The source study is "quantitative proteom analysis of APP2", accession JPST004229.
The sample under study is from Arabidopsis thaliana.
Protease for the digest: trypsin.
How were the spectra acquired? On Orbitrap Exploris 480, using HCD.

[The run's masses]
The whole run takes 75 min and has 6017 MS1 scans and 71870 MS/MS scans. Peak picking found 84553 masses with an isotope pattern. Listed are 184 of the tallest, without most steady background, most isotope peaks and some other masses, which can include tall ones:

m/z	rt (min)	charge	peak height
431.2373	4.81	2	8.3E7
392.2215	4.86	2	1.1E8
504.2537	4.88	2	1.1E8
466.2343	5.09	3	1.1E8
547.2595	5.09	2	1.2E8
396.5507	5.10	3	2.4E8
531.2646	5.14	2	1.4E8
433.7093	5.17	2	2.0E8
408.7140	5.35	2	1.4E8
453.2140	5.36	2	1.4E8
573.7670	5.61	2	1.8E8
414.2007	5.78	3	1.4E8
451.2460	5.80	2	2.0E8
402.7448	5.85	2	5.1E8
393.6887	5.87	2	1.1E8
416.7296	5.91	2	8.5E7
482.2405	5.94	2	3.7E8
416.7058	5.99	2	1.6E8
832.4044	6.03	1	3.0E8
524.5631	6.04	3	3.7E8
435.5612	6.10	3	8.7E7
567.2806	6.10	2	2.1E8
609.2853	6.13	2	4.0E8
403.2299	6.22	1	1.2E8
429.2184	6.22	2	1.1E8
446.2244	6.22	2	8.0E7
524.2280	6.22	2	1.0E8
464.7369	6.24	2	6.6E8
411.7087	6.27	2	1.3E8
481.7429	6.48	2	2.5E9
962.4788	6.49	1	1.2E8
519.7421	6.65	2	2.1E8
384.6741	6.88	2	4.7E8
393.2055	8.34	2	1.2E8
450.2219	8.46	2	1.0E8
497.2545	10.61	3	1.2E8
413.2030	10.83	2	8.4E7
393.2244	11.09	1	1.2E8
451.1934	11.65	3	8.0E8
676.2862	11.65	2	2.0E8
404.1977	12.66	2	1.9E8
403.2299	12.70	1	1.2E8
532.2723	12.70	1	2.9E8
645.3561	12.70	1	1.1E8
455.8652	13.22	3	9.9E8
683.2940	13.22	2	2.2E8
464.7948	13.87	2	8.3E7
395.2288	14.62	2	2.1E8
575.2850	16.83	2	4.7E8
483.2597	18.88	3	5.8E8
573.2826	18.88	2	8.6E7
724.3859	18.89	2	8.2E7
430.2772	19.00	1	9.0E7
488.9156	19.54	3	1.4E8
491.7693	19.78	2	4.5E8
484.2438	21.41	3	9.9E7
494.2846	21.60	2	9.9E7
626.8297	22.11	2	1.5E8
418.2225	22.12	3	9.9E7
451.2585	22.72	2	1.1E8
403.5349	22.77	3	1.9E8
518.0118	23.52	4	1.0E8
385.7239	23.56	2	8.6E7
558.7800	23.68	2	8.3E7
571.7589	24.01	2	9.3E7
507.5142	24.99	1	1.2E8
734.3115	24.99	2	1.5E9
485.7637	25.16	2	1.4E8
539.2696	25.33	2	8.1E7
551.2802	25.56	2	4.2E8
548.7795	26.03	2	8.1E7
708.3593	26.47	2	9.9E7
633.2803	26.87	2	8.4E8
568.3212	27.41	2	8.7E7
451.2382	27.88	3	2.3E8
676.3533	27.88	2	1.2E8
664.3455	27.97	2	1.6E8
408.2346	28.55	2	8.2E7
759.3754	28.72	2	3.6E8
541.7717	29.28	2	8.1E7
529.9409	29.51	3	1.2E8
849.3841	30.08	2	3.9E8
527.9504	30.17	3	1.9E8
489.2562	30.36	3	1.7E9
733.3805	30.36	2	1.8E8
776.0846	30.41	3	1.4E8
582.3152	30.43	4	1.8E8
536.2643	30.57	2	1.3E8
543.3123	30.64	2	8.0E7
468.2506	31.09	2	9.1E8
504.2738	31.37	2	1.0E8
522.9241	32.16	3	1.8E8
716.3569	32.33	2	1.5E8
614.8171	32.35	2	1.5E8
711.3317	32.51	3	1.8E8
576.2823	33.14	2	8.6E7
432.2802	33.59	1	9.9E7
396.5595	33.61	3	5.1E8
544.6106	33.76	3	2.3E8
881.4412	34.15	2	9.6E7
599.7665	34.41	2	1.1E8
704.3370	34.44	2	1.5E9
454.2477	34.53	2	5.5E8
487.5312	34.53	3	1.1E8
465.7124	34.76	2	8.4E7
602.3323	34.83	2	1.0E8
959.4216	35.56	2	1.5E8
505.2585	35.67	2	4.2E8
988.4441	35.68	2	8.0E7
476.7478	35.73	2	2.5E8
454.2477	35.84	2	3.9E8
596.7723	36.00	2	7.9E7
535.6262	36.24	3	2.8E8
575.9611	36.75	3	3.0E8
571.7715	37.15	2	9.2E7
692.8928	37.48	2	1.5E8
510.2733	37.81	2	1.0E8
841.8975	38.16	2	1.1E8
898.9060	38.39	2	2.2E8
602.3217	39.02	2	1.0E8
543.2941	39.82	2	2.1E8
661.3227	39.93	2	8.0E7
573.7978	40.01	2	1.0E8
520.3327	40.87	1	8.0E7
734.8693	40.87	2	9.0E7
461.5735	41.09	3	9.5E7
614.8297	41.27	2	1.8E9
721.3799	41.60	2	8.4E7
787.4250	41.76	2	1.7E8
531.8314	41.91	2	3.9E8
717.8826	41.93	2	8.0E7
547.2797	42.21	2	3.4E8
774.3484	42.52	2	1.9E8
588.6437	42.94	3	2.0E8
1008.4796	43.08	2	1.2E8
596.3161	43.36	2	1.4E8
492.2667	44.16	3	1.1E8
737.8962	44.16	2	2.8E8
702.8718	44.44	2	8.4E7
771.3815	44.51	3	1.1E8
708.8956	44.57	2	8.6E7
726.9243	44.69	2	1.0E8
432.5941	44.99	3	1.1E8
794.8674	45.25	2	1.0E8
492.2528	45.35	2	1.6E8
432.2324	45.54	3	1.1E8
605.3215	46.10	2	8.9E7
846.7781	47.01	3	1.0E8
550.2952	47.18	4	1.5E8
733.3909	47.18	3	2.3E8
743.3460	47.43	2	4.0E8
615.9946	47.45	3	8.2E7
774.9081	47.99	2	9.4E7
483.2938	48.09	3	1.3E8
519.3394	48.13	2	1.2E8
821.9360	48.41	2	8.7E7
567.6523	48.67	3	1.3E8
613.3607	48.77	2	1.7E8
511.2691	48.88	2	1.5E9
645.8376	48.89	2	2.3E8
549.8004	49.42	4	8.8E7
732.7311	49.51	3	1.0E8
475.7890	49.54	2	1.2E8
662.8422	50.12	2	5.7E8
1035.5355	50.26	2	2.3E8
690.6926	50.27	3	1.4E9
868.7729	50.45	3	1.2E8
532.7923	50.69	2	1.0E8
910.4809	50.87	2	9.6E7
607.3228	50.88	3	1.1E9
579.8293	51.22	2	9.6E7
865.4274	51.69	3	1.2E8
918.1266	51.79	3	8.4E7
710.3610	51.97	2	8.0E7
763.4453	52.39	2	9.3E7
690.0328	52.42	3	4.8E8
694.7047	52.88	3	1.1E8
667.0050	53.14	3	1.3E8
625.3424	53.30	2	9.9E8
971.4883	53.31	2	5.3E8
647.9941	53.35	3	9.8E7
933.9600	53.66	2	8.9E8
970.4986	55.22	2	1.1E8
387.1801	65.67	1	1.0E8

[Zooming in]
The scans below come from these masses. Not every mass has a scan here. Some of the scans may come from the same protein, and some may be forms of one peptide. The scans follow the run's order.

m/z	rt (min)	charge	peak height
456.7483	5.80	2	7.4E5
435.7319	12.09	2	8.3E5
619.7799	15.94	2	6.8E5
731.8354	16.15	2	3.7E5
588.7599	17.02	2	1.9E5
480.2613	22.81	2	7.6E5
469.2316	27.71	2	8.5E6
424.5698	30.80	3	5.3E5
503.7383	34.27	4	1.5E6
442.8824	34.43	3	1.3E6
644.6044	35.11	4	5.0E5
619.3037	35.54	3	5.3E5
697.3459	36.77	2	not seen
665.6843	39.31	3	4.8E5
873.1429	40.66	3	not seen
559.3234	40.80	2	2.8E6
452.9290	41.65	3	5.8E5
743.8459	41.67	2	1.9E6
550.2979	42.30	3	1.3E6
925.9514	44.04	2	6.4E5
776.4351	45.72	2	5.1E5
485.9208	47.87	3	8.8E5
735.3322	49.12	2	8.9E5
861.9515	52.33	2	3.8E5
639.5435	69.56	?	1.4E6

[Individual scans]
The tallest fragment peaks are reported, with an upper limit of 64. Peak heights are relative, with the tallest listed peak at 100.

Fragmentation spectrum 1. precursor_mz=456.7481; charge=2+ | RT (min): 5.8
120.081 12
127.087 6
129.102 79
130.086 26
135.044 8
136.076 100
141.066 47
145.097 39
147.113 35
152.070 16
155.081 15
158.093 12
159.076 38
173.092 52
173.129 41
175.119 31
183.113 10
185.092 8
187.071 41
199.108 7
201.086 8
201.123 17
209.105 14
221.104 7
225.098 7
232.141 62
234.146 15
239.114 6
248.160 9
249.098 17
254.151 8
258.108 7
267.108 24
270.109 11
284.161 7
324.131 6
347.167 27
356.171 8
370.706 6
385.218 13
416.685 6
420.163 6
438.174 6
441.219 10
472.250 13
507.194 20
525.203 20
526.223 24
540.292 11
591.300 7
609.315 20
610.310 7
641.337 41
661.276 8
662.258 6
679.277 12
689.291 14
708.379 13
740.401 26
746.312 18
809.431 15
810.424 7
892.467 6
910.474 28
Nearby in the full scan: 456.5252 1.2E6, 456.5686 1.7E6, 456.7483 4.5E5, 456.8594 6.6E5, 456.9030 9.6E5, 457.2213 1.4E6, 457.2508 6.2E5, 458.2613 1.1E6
Suggested sequence: TAVTVHER - 0.99
From: Multicopper oxidase LPR2 (LPR2, Q949X9)
Fragment assignments: 145.097 is a2 | 155.081 is b2-H2O | 158.093 is y1-NH3 | 173.092 is b2 | 175.119 is y1 | 254.151 is b3-H2O | 370.706 is y6 2+ | 441.219 is y3 | 540.292 is y4 | 641.337 is y5 | 740.401 is y6
Probable co-eluting peptide: ADATVTTVHSHTK [z=3] - 147.113 is y1 | 187.071 is b2 | 248.160 is y2 | 258.108 is b3 | 385.218 is y3 | 472.250 is y4 | 708.379 is y6 | 809.431 is y7 | 910.474 is y8

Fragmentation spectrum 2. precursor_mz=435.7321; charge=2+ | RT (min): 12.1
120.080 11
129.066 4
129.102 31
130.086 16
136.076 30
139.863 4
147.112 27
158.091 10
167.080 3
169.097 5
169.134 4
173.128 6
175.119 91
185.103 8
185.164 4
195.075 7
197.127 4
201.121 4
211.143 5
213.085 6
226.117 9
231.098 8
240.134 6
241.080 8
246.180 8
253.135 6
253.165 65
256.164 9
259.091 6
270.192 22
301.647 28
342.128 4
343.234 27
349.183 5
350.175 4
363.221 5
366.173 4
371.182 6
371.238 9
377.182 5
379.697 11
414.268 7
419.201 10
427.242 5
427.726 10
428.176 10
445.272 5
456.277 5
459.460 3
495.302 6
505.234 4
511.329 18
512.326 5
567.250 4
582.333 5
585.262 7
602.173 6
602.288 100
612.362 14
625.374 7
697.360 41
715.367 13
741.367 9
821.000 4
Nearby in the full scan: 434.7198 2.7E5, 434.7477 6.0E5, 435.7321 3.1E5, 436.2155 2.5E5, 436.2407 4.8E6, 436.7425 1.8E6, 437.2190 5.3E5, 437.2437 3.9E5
Suggested sequence: EETPAPVK - 0.99
From: Patellin-2 (PATL2, Q56ZI2)
Fragment assignments: 129.102 is y1-H2O | 130.086 is y1-NH3 | 147.112 is y1 | 231.098 is a2 | 241.080 is b2-H2O | 246.180 is y2 | 256.164 is y5 2+ | 259.091 is b2 | 342.128 is b3-H2O | 343.234 is y3 | 414.268 is y4 | 511.329 is y5 | 612.362 is y6

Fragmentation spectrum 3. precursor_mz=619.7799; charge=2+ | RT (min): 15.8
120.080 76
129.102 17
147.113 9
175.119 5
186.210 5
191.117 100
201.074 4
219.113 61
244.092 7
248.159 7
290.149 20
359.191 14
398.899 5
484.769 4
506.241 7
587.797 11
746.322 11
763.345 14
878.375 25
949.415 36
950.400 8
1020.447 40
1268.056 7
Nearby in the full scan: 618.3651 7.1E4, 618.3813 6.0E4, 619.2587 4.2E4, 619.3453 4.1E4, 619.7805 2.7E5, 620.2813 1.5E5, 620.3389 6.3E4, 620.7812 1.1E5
Suggested sequence: AFAADQEEETK - 0.99
From: Patellin-2 (PATL2, Q56ZI2)
Fragment assignments: 120.080 is imm(F) | 129.102 is y1-H2O | 147.113 is y1 | 191.117 is a2 | 219.113 is b2 | 244.092 is internal-DQ | 248.159 is y2 | 290.149 is b3 | 359.191 is y3-H2O | 506.241 is y4 | 746.322 is y6-NH3 | 763.345 is y6 | 878.375 is y7 | 949.415 is y8 | 1020.447 is y9

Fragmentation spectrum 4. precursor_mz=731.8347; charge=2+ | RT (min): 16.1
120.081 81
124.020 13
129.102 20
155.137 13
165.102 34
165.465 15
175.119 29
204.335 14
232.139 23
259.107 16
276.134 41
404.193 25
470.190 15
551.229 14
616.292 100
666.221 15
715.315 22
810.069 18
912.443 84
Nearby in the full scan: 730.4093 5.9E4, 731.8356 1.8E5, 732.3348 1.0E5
Suggested sequence: FQQM[+15.9949]PAQPNEEK - 0.90
From: Tobamovirus multiplication protein 2A (TOM2A, Q9C5W7)
Fragment assignments: 120.081 is imm(F) | 129.102 is y1-H2O | 259.107 is b2-NH3 | 276.134 is b2 | 404.193 is b3 | 470.190 is internal-PNEE | 551.229 is b4 | 616.292 is y5 | 912.443 is y8

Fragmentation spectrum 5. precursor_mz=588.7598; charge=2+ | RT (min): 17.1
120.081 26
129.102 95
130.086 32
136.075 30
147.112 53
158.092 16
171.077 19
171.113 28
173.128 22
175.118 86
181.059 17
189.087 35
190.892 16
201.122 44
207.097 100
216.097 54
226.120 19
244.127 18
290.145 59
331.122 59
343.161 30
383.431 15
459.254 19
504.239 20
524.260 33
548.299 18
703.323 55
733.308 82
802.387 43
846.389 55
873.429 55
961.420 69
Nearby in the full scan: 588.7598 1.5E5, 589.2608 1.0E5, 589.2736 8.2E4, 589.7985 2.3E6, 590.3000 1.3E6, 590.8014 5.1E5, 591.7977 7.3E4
Suggested sequence: SQDLGGDVDDR - 0.99
From: Proteasome activator subunit 4 (PA200, F4JC97)
Fragment assignments: 158.092 is y1-NH3 | 175.118 is y1 | 216.097 is b2 | 290.145 is y2 | 331.122 is b3 | 343.161 is internal-DLGG | 504.239 is y4 | 733.308 is y7 | 846.389 is y8 | 961.420 is y9

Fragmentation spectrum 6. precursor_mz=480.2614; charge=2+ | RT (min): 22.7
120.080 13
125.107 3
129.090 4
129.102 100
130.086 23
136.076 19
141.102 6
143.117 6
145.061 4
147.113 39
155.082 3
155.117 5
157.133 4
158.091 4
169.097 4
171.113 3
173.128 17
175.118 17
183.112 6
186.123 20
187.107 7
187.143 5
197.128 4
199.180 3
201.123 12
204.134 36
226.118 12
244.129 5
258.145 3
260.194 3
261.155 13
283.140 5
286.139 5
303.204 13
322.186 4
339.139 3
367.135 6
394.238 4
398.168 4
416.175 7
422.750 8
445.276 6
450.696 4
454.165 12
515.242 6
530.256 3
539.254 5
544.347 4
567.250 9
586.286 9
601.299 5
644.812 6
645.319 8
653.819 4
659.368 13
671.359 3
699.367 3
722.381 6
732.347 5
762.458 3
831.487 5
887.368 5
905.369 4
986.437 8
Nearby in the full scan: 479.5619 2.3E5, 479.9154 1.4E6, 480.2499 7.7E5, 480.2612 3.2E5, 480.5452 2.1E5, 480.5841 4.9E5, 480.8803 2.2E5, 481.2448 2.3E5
Suggested sequence: DGKDVALNK - 0.99
From: Phospholipid hydroperoxide glutathione peroxidase 1, chloroplastic (GPX1, P52032)
Fragment assignments: 129.102 is y1-H2O | 130.086 is y1-NH3 | 145.061 is a2 | 147.113 is y1 | 244.129 is y2-NH3 | 261.155 is y2 | 283.140 is b3-H2O | 286.139 is internal-DVA | 394.238 is y7 2+ | 398.168 is b4-H2O | 416.175 is b4 | 422.750 is y8 2+ | 445.276 is y4 | 515.242 is b5 | 544.347 is y5 | 586.286 is b6 | 659.368 is y6 | 699.367 is b7

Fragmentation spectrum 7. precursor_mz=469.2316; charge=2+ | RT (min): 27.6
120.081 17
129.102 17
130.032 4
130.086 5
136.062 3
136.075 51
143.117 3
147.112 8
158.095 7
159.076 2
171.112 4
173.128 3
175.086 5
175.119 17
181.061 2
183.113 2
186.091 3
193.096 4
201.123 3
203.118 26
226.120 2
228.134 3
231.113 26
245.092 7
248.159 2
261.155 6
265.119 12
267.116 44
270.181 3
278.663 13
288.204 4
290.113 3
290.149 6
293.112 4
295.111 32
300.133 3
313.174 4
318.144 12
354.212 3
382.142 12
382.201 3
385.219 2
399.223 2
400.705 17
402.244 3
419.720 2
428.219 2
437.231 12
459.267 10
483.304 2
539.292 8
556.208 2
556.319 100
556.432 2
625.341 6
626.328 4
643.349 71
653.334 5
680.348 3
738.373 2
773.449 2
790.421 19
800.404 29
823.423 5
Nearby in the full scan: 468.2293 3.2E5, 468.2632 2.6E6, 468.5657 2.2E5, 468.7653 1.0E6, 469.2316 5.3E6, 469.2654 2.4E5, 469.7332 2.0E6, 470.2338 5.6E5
Suggested sequence: M[+15.9949]FSPGNLR - 0.99
From: Sedoheptulose-1,7-bisphosphatase, chloroplastic (At3g55800, P46283)
Fragment assignments: 120.081 is imm(F) | 158.095 is y1-NH3 | 175.119 is y1 | 228.134 is internal-NL | 231.113 is b2-CH4SO | 267.116 is a2 | 278.663 is y5 2+ | 288.204 is y2 | 295.111 is b2 | 313.174 is y6-H2O 2+ | 318.144 is b3-CH4SO | 382.142 is b3 | 385.219 is y3-NH3 | 402.244 is y3 | 437.231 is p-CH4SO 2+ | 459.267 is y4 | 539.292 is y5-NH3 | 556.319 is y5 | 625.341 is y6-H2O | 626.328 is y6-NH3 | 643.349 is y6 | 790.421 is y7

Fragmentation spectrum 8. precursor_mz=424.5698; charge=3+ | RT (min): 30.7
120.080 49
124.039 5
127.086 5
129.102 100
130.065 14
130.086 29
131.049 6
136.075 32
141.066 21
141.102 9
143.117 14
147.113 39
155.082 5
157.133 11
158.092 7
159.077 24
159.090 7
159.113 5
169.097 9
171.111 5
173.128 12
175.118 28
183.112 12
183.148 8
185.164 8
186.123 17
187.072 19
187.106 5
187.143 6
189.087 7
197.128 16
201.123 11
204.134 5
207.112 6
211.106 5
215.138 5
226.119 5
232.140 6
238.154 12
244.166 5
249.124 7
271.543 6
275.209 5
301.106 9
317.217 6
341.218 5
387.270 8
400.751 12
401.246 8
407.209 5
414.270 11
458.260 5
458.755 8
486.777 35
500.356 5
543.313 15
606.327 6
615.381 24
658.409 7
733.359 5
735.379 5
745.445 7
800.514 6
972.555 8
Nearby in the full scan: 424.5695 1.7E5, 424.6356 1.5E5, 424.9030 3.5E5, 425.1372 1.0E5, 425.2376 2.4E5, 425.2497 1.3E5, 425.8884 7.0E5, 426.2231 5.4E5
Suggested sequence: GEIGDGKDILVR - 0.99
From: Monofunctional riboflavin biosynthesis protein RIBA 2, chloroplastic (RIBA2, Q6NLQ7)
Fragment assignments: 158.092 is y1-NH3 | 159.077 is a2 | 175.118 is y1 | 187.072 is b2 | 387.270 is y3 | 400.751 is y7 2+ | 458.260 is y8 2+ | 486.777 is y9 2+ | 500.356 is y4 | 543.313 is y10 2+ | 615.381 is y5 | 800.514 is y7 | 972.555 is y9

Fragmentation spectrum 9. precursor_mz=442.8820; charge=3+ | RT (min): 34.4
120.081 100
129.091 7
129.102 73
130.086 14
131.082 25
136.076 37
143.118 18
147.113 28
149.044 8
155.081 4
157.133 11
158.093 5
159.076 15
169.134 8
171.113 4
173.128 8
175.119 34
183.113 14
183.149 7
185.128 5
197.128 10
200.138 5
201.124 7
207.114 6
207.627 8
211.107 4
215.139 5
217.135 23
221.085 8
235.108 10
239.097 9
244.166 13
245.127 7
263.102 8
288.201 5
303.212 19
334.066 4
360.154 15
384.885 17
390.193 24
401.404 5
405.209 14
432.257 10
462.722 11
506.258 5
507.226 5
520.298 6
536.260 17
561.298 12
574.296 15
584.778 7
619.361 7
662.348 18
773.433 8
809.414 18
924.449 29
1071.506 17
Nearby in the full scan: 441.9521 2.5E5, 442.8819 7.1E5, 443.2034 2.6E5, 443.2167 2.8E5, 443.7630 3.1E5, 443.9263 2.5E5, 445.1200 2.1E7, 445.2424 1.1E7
Suggested sequence: GTPFDFTEEKR - 0.99
From: hypothetical protein (AT9943_LOCUS11343, A0A7G2EMF1)
Fragment assignments: 120.081 is imm(F) | 131.082 is a2 | 158.093 is y1-NH3 | 159.076 is b2 | 175.119 is y1 | 207.627 is y3-H2O 2+ | 217.135 is internal-PF-CO | 235.108 is internal-FD-CO | 245.127 is internal-PF | 263.102 is internal-FD | 303.212 is y2 | 360.154 is internal-PFD | 390.193 is y9 3+ | 405.209 is y6 2+ | 432.257 is y3 | 462.722 is y7 2+ | 507.226 is internal-PFDF | 536.260 is y8 2+ | 561.298 is y4 | 584.778 is y9 2+ | 662.348 is y5 | 809.414 is y6 | 924.449 is y7 | 1071.506 is y8

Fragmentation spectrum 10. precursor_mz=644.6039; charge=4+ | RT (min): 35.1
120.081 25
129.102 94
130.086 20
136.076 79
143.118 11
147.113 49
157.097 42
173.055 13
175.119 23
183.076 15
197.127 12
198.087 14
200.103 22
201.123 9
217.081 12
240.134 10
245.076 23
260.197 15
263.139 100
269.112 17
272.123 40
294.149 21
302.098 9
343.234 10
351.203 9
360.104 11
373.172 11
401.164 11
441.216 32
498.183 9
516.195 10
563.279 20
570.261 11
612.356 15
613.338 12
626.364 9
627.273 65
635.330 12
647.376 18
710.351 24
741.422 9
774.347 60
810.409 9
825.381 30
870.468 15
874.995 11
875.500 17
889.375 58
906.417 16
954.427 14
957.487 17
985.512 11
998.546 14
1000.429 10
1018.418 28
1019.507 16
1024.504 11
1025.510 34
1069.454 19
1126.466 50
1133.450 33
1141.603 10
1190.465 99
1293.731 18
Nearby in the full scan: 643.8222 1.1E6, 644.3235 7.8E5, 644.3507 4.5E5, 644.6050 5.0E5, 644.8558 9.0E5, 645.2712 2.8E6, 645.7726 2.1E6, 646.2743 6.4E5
Suggested sequence: AQEEIQKPTASVPVVKEETPAPVK - 0.90
From: Patellin-2 (PATL2, Q56ZI2)
Fragment assignments: 129.102 is y1-H2O | 130.086 is y1-NH3 | 147.113 is y1 | 183.076 is b2-NH3 | 200.103 is b2 | 343.234 is y3 | 626.364 is y18 3+ | 647.376 is y12 2+ | 741.422 is y7 | 810.409 is b7-NH3 | 870.468 is y8 | 874.995 is y17 2+ | 875.500 is y17 2+ isotope | 998.546 is y9 | 1025.510 is b9 | 1293.731 is y12
Probable co-eluting peptide: VGDEDFGEFM[+15.9949]K [z=2] - 157.097 is b2 | 272.123 is b3 | 294.149 is y2 | 401.164 is b4 | 441.216 is y3 | 516.195 is b5 | 570.261 is y4 | 774.347 is y6 | 889.375 is y7 | 1018.418 is y8 | 1133.450 is y9 | 1190.465 is y10

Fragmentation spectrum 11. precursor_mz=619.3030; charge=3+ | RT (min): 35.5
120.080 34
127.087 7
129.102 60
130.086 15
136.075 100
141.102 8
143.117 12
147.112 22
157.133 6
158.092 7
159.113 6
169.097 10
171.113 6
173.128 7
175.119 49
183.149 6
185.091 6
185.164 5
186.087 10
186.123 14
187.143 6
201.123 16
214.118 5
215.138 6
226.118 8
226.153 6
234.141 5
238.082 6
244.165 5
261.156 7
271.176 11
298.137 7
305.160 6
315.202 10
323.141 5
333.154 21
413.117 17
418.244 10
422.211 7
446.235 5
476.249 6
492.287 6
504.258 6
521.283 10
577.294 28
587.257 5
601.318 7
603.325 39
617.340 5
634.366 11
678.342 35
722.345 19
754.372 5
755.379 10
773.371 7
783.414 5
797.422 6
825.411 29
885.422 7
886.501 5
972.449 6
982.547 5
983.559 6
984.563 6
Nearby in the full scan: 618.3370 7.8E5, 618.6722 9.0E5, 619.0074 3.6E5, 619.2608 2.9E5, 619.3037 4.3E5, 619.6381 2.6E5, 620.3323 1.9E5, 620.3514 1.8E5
Suggested sequence: QGHVVIYSSYGEFQNK - 0.99
From: Patellin-2 (PATL2, Q56ZI2)
Fragment assignments: 120.080 is imm(F) | 129.102 is y1-H2O | 130.086 is y1-NH3 | 136.075 is imm(Y) | 147.112 is y1 | 158.092 is a2 | 186.087 is b2 | 261.156 is y2 | 323.141 is b3 | 422.211 is b4 | 504.258 is b5-NH3 | 521.283 is b5 | 617.340 is b6-NH3 | 634.366 is b6 | 722.345 is y6 | 797.422 is b7 | 885.422 is y7 | 972.449 is y8

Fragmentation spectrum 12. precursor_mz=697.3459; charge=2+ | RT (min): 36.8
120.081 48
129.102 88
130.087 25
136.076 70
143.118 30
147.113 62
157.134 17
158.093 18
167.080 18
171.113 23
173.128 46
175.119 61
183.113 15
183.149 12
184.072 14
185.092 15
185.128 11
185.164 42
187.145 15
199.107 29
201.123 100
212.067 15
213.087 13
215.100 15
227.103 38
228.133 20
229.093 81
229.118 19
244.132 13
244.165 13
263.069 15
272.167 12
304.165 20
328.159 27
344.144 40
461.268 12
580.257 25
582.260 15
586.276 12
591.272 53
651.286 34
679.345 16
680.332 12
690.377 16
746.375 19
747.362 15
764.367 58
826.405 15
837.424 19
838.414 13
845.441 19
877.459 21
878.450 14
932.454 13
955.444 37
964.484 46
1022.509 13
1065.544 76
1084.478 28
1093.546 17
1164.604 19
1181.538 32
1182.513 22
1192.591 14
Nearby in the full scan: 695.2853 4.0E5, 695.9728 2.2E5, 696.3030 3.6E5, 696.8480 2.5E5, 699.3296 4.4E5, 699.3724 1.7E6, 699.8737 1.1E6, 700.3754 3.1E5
Suggested sequence: VIPEEGDVFSSSK - 0.90
From: Monofunctional riboflavin biosynthesis protein RIBA 2, chloroplastic (RIBA2, Q6NLQ7)
Fragment assignments: 120.081 is imm(F) | 129.102 is y1-H2O | 130.087 is y1-NH3 | 147.113 is y1 | 185.164 is a2 | 582.260 is y11-H2O 2+ | 591.272 is y11 2+ | 826.405 is y8 | 955.444 is y9 | 1084.478 is y10 | 1181.538 is y11

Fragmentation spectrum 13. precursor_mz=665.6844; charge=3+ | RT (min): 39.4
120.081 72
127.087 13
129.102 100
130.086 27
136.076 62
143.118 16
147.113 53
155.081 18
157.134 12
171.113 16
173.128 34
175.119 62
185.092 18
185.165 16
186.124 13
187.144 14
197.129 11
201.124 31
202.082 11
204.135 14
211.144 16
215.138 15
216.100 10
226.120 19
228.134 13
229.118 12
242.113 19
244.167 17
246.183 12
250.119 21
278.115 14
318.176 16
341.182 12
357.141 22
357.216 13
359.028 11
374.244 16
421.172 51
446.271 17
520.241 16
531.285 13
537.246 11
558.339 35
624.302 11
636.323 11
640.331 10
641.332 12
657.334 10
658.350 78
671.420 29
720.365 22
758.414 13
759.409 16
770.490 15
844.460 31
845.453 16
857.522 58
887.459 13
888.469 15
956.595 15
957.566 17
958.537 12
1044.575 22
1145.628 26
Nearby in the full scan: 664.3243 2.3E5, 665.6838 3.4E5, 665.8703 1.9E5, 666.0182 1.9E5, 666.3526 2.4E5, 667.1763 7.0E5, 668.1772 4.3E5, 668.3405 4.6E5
Suggested sequence: ISNYGTTITSLSVPDKNGK - 0.99
From: a variant or close relative of hypothetical protein (AT9943_LOCUS11343, A0A7G2EMF1)
Fragment assignments: 129.102 is y1-H2O | 130.086 is y1-NH3 | 136.076 is imm(Y) | 147.113 is y1 | 173.128 is a2 | 186.124 is y2-H2O | 201.124 is b2 | 204.135 is y2 | 318.176 is y3 | 341.182 is internal-PDK | 446.271 is y4 | 640.331 is y6-H2O | 641.332 is y6-NH3 | 658.350 is y6 | 759.409 is y15 2+ | 844.460 is y8 | 887.459 is b17-H2O 2+ | 1044.575 is y10 | 1145.628 is y11

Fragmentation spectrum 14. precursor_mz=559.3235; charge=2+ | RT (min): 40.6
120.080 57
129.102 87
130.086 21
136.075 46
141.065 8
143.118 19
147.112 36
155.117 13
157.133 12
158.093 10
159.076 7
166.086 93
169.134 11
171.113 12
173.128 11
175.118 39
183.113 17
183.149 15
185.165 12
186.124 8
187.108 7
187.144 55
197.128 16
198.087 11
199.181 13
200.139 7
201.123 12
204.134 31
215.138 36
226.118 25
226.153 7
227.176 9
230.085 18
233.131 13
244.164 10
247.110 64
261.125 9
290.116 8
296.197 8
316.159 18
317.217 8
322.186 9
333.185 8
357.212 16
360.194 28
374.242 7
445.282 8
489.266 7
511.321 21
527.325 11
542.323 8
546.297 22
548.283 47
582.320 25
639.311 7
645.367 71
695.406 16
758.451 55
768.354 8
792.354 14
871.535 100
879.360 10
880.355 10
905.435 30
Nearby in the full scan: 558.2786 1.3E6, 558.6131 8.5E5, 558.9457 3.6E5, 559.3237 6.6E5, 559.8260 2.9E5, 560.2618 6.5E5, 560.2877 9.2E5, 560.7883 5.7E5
Suggested sequence: VM[+15.9949]LIVNVASR - 0.99
From: Phospholipid hydroperoxide glutathione peroxidase 1, chloroplastic (GPX1, P52032)
Fragment assignments: 158.093 is y1-NH3 | 175.118 is y1 | 183.113 is b2-CH4SO | 247.110 is b2 | 296.197 is b3-CH4SO | 316.159 is y3-NH3 | 333.185 is y3 | 360.194 is b3 | 527.325 is p-CH4SO 2+ | 546.297 is y5 | 645.367 is y6 | 758.451 is y7 | 871.535 is y8

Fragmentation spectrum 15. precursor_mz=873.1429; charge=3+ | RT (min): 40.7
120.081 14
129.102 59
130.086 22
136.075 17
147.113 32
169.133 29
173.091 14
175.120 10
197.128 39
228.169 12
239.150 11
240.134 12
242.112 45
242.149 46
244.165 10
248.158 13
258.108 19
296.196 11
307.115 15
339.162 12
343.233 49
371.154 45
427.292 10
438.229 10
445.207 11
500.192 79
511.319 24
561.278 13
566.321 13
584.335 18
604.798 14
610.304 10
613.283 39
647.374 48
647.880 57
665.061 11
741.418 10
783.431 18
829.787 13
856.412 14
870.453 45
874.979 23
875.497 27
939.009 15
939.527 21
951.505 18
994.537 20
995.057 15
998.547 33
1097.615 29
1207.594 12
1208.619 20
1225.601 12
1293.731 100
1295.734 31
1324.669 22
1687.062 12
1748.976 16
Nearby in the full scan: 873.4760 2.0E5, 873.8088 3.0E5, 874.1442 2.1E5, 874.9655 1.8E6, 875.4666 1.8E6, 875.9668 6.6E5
Against scan 10, the neutral mass is about 42.02 Da heavier. Shared peaks include that scan's y1, y3, y7, y8, y9, y12, y12 2+ and y17 2+.
Suggested sequence: [+42.0106]-AQEEIQKPTASVPVVKEETPAPVK - 0.99
From: Patellin-2 (PATL2, Q56ZI2)
Fragment assignments: 129.102 is y1-H2O | 130.086 is y1-NH3 | 147.113 is y1 | 169.133 is internal-VP-CO | 173.091 is internal-TA | 197.128 is internal-VP | 228.169 is y2-H2O | 242.112 is b2 | 242.149 is internal-IQ | 258.108 is internal-QE | 296.196 is internal-VPV | 343.233 is y3 | 371.154 is b3 | 500.192 is b4 | 511.319 is y5 | 561.278 is b10-NH3 2+ | 604.798 is b11-NH3 2+ | 613.283 is b5 | 647.374 is y12 2+ | 647.880 is y12 2+ isotope | 741.418 is y7 | 870.453 is y8 | 874.979 is y17 2+ | 939.009 is b17 2+ | 998.547 is y9 | 1097.615 is y10 | 1207.594 is b11-H2O | 1225.601 is b11 | 1293.731 is y12 | 1324.669 is b12 | 1748.976 is y17

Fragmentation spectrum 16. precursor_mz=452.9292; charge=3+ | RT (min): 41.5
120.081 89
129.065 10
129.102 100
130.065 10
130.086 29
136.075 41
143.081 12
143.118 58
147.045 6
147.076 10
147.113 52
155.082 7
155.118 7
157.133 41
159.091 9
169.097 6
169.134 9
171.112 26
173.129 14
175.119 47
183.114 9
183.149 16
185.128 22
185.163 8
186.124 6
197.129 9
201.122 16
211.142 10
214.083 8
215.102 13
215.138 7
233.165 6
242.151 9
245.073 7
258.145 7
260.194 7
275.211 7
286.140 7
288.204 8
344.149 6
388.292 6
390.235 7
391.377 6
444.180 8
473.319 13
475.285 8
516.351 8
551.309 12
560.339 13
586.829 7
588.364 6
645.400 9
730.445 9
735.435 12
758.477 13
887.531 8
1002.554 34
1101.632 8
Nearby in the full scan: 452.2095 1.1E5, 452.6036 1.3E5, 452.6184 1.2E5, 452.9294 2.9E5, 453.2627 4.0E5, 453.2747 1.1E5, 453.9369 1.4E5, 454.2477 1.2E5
Suggested sequence: LAAVDELEQLKK - 0.99
From: starch synthase (AT9943_LOCUS23161, A0A7G2FKR7)
Fragment assignments: 129.102 is y1-H2O | 130.086 is y1-NH3 | 147.113 is y1 | 157.133 is a2 | 185.128 is b2 | 242.151 is internal-AAV | 275.211 is y2 | 286.140 is internal-AVD | 388.292 is y3 | 516.351 is y4 | 551.309 is y9 2+ | 586.829 is y10 2+ | 645.400 is y5 | 758.477 is y6 | 887.531 is y7 | 1002.554 is y8 | 1101.632 is y9

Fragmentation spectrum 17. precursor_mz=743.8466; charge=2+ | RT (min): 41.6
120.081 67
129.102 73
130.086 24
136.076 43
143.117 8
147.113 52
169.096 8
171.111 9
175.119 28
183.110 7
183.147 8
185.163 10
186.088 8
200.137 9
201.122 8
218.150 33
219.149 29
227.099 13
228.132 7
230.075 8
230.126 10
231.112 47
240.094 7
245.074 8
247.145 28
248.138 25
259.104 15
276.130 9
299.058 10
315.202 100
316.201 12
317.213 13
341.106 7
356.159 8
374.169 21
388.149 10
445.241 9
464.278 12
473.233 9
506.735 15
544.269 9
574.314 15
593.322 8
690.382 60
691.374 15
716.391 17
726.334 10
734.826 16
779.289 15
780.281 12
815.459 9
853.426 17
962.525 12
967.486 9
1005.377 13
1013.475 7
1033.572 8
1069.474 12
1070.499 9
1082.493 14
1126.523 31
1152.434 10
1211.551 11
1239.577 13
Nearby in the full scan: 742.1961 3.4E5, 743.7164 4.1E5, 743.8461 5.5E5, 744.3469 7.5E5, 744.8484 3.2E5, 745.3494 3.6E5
Suggested sequence: QFEDNYPEFVAK - 0.99
From: Patellin-2 (PATL2, Q56ZI2)
Fragment assignments: 120.081 is imm(F) | 129.102 is y1-H2O | 130.086 is y1-NH3 | 136.076 is imm(Y) | 147.113 is y1 | 200.137 is y2-H2O | 201.122 is y2-NH3 | 218.150 is y2 | 248.138 is a2 | 259.104 is b2-NH3 | 276.130 is b2 | 317.213 is y3 | 356.159 is internal-PEF-H2O | 374.169 is internal-PEF | 388.149 is b3-NH3 | 464.278 is y4 | 473.233 is internal-PEFV | 593.322 is y5 | 690.382 is y6 | 734.826 is p-H2O 2+ | 779.289 is b6-H2O | 780.281 is b6-NH3 | 853.426 is y7 | 967.486 is y8 | 1005.377 is b8-H2O | 1082.493 is y9 | 1152.434 is b9-H2O | 1211.551 is y10

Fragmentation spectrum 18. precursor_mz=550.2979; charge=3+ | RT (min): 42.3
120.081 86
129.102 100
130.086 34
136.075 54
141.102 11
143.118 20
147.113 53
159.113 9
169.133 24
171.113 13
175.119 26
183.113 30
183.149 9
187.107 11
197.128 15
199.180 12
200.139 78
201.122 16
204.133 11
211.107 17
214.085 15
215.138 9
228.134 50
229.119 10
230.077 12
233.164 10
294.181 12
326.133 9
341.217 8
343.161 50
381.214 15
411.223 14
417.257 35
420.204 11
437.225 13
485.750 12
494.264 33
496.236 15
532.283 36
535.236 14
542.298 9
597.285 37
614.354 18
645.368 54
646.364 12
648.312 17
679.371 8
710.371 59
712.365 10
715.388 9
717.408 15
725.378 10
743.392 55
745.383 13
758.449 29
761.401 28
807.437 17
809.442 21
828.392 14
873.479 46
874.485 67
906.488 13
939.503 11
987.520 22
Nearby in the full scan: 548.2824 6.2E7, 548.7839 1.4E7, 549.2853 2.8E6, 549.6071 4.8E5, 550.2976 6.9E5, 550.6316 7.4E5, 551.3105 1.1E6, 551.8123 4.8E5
Suggested sequence: KVGLTDEPVITDSFK - 0.99
From: Patellin-2 (PATL2, Q56ZI2)
Fragment assignments: 120.081 is imm(F) | 129.102 is y1-H2O | 130.086 is y1-NH3 | 147.113 is y1 | 294.181 is y2 | 381.214 is y3 | 496.236 is y4 | 597.285 is y5 | 614.354 is b6 | 710.371 is y6 | 725.378 is b7-H2O | 743.392 is b7 | 809.442 is y7 | 906.488 is y8 | 939.503 is b9

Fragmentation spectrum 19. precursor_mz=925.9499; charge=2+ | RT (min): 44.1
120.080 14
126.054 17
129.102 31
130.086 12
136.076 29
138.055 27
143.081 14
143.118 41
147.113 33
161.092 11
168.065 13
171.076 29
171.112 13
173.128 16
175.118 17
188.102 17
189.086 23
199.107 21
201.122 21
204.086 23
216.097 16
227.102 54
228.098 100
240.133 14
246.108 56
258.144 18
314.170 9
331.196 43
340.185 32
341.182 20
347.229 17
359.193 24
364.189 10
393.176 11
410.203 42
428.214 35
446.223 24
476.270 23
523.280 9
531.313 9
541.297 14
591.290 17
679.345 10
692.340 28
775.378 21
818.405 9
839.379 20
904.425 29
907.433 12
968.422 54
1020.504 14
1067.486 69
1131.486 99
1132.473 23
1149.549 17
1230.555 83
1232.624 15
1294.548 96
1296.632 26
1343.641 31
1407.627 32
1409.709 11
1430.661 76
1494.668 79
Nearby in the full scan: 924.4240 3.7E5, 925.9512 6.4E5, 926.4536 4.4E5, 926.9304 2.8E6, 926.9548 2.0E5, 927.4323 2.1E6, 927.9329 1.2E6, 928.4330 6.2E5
Suggested sequence: NTPEIFELNNGTM[+15.9949]QVK - 0.90
From: hypothetical protein (AT9943_LOCUS11343, A0A7G2EMF1)
Fragment assignments: 120.080 is imm(F) | 129.102 is y1-H2O | 130.086 is y1-NH3 | 147.113 is y1 | 188.102 is a2 | 216.097 is b2 | 679.345 is y6 | 775.378 is y7-H2O | 818.405 is y14 2+ | 907.433 is y8 | 1020.504 is y9 | 1149.549 is y10 | 1232.624 is y11-CH4SO | 1296.632 is y11 | 1409.709 is y12
Probable co-eluting peptide: STGISLYYEM[+15.9949]TDESLK [z=2] - 189.086 is b2 | 246.108 is b3 | 347.229 is y3 | 359.193 is b4 | 446.223 is b5 | 476.270 is y4 | 839.379 is y7 | 968.422 is y8 | 1131.486 is y9 | 1294.548 is y10 | 1407.627 is y11 | 1494.668 is y12

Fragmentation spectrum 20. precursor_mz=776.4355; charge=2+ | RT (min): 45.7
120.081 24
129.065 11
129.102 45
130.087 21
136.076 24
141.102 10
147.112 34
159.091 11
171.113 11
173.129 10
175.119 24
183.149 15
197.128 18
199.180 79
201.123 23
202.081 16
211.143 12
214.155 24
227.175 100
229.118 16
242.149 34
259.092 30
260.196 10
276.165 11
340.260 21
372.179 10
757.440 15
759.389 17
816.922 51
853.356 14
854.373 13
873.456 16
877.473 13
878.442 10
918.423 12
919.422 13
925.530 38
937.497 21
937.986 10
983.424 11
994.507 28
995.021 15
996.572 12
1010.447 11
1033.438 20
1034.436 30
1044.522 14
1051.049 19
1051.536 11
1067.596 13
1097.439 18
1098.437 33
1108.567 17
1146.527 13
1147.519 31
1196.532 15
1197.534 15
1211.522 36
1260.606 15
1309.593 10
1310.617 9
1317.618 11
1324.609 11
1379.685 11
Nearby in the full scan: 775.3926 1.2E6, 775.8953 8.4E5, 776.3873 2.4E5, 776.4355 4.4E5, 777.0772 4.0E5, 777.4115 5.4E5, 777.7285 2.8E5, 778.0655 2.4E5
Suggested sequence: EEILAAPAPIVAETK - 0.90
From: Patellin-2 (PATL2, Q56ZI2)
Fragment assignments: 129.102 is y1-H2O | 130.087 is y1-NH3 | 147.112 is y1 | 259.092 is b2 | 372.179 is b3 | 757.440 is y7 | 925.530 is y9 | 996.572 is y10 | 1067.596 is y11

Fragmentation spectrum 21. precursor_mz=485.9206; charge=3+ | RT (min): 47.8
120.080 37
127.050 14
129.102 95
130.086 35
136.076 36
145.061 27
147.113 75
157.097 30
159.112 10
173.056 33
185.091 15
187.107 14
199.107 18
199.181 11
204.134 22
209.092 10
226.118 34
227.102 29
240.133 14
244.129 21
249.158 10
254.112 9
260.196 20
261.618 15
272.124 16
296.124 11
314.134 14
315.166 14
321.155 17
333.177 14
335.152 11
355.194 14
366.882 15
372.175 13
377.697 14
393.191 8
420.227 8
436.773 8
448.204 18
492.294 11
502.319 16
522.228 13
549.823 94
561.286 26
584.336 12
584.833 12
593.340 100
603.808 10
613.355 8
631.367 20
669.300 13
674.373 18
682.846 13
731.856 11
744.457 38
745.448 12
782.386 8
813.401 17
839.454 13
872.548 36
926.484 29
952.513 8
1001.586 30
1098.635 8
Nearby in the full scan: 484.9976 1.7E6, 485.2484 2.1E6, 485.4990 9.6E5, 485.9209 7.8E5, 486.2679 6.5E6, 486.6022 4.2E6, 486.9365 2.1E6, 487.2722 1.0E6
Suggested sequence: PGTHEFLLLDEGK - 0.99
From: Sedoheptulose-1,7-bisphosphatase, chloroplastic (At3g55800, P46283)
Fragment assignments: 120.080 is imm(F) | 129.102 is y1-H2O | 130.086 is y1-NH3 | 147.113 is y1 | 187.107 is y2-NH3 | 204.134 is y2 | 261.618 is b5 2+ | 315.166 is y3-H2O | 333.177 is y3 | 335.152 is b6 2+ | 393.191 is b4 | 448.204 is y4 | 522.228 is b5 | 561.286 is y5 | 669.300 is b6 | 674.373 is y6 | 782.386 is b7

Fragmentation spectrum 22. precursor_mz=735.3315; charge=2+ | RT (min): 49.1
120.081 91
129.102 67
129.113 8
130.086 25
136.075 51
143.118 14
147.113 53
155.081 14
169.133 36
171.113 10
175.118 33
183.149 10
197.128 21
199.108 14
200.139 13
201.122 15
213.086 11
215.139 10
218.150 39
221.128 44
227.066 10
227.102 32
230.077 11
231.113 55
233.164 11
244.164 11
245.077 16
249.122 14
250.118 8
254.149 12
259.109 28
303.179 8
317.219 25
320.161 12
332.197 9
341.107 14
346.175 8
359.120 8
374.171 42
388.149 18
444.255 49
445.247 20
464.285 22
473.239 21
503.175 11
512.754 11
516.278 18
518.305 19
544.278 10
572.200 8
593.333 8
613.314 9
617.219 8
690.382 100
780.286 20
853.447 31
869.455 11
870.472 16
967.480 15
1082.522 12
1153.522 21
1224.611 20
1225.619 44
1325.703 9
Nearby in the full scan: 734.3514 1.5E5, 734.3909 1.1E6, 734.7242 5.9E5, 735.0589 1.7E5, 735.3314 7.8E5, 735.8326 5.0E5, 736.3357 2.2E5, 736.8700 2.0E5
Against scan 17, this peptide measures about 17.03 Da lighter. Recurring here: that scan's y1, y2, y3, y4, y5, y6 and y8.
Suggested sequence: [-17.0265]-QFEDNYPEFVAK - 0.99
From: Patellin-2 (PATL2, Q56ZI2)
Fragment assignments: 120.081 is imm(F) | 129.102 is y1-H2O | 130.086 is y1-NH3 | 136.075 is imm(Y) | 143.118 is internal-VA-CO | 147.113 is y1 | 171.113 is internal-VA | 199.108 is internal-PE-CO | 200.139 is y2-H2O | 201.122 is y2-NH3 | 218.150 is y2 | 227.066 is internal-ED-H2O | 227.102 is internal-PE | 230.077 is internal-DN | 231.113 is a2 | 245.077 is internal-ED | 259.109 is b2 | 317.219 is y3 | 341.107 is internal-EDN-H2O | 359.120 is internal-EDN | 374.171 is internal-PEF | 388.149 is b3 | 464.285 is y4 | 473.239 is internal-PEFV | 503.175 is b4 | 544.278 is internal-PEFVA | 593.333 is y5 | 617.219 is b5 | 690.382 is y6 | 780.286 is b6 | 853.447 is y7 | 967.480 is y8 | 1082.522 is y9

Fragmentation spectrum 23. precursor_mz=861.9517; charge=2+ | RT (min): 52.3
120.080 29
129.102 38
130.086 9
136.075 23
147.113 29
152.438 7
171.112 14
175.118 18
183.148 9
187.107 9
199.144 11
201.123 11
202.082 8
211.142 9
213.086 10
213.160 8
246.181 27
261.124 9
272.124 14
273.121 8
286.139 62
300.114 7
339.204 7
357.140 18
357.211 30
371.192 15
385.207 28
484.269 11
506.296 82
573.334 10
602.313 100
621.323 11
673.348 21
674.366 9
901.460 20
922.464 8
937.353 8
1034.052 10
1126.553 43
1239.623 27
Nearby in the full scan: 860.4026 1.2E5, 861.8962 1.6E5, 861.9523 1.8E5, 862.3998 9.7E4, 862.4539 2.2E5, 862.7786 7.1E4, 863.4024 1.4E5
Suggested sequence: LGDVVLGFDSVDPYVK - 0.99
From: hypothetical protein (AT9943_LOCUS11343, A0A7G2EMF1)
Fragment assignments: 120.080 is imm(F) | 129.102 is y1-H2O | 130.086 is y1-NH3 | 136.075 is imm(Y) | 147.113 is y1 | 171.112 is b2 | 187.107 is internal-SV | 199.144 is internal-VV | 213.086 is internal-DP | 213.160 is internal-VL | 246.181 is y2 | 261.124 is internal-PY | 272.124 is internal-GDV | 286.139 is b3 | 357.211 is a4 | 371.192 is internal-GDVV | 385.207 is b4 | 506.296 is y4 | 621.323 is y5 | 1239.623 is y11

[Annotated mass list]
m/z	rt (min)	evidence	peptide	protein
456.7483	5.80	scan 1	TAVTVHER	LPR2
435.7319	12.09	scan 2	EETPAPVK	PATL2
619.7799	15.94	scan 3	AFAADQEEETK	PATL2
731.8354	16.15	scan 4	FQQM[+15.9949]PAQPNEEK	TOM2A
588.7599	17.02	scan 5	SQDLGGDVDDR	PA200
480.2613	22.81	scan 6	DGKDVALNK	GPX1
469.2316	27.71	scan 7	M[+15.9949]FSPGNLR	At3g55800
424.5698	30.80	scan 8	GEIGDGKDILVR	RIBA2
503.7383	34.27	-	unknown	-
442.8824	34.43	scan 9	GTPFDFTEEKR	hypothetical protein (A0A7G2EMF1)
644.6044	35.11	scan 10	AQEEIQKPTASVPVVKEETPAPVK	PATL2
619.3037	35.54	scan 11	QGHVVIYSSYGEFQNK	PATL2
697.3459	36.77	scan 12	VIPEEGDVFSSSK	RIBA2
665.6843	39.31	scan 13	ISNYGTTITSLSVPDKNGK	a variant or close relative of hypothetical protein (A0A7G2EMF1)
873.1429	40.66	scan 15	[+42.0106]-AQEEIQKPTASVPVVKEETPAPVK	PATL2
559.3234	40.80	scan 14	VM[+15.9949]LIVNVASR	GPX1
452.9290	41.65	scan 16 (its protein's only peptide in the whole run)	LAAVDELEQLKK	starch synthase (A0A7G2FKR7) (rests on one peptide)
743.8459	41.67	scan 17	QFEDNYPEFVAK	PATL2
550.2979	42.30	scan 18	KVGLTDEPVITDSFK	PATL2
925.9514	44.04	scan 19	NTPEIFELNNGTM[+15.9949]QVK	hypothetical protein (A0A7G2EMF1)
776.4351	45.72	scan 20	EEILAAPAPIVAETK	PATL2
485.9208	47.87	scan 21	PGTHEFLLLDEGK	At3g55800
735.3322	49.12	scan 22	[-17.0265]-QFEDNYPEFVAK	PATL2
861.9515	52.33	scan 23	LGDVVLGFDSVDPYVK	hypothetical protein (A0A7G2EMF1)
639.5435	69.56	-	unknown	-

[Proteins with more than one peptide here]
- Scans 2, 3, 10, 11, 15, 17, 18, 20 and 22: 7 peptides of Patellin-2 (PATL2, Q56ZI2). These scans cover residues 2-25, 172-186, 315-325, 423-438, 502-513 and 640-654 of its 683 residues.
- Scans 6 and 14: 2 peptides of Phospholipid hydroperoxide glutathione peroxidase 1, chloroplastic (GPX1, P52032). These scans cover residues 88-96 and 101-110 of its 236 residues.
- Scans 7 and 21: 2 peptides of Sedoheptulose-1,7-bisphosphatase, chloroplastic (At3g55800, P46283). These scans cover residues 233-245 and 260-267 of its 393 residues.
- Scans 8 and 12: 2 peptides of Monofunctional riboflavin biosynthesis protein RIBA 2, chloroplastic (RIBA2, Q6NLQ7). These scans cover residues 46-58 and 346-357 of its 476 residues.
- Scans 9, 13, 19 and 23: 4 peptides of hypothetical protein (AT9943_LOCUS11343, A0A7G2EMF1) or of its close relatives.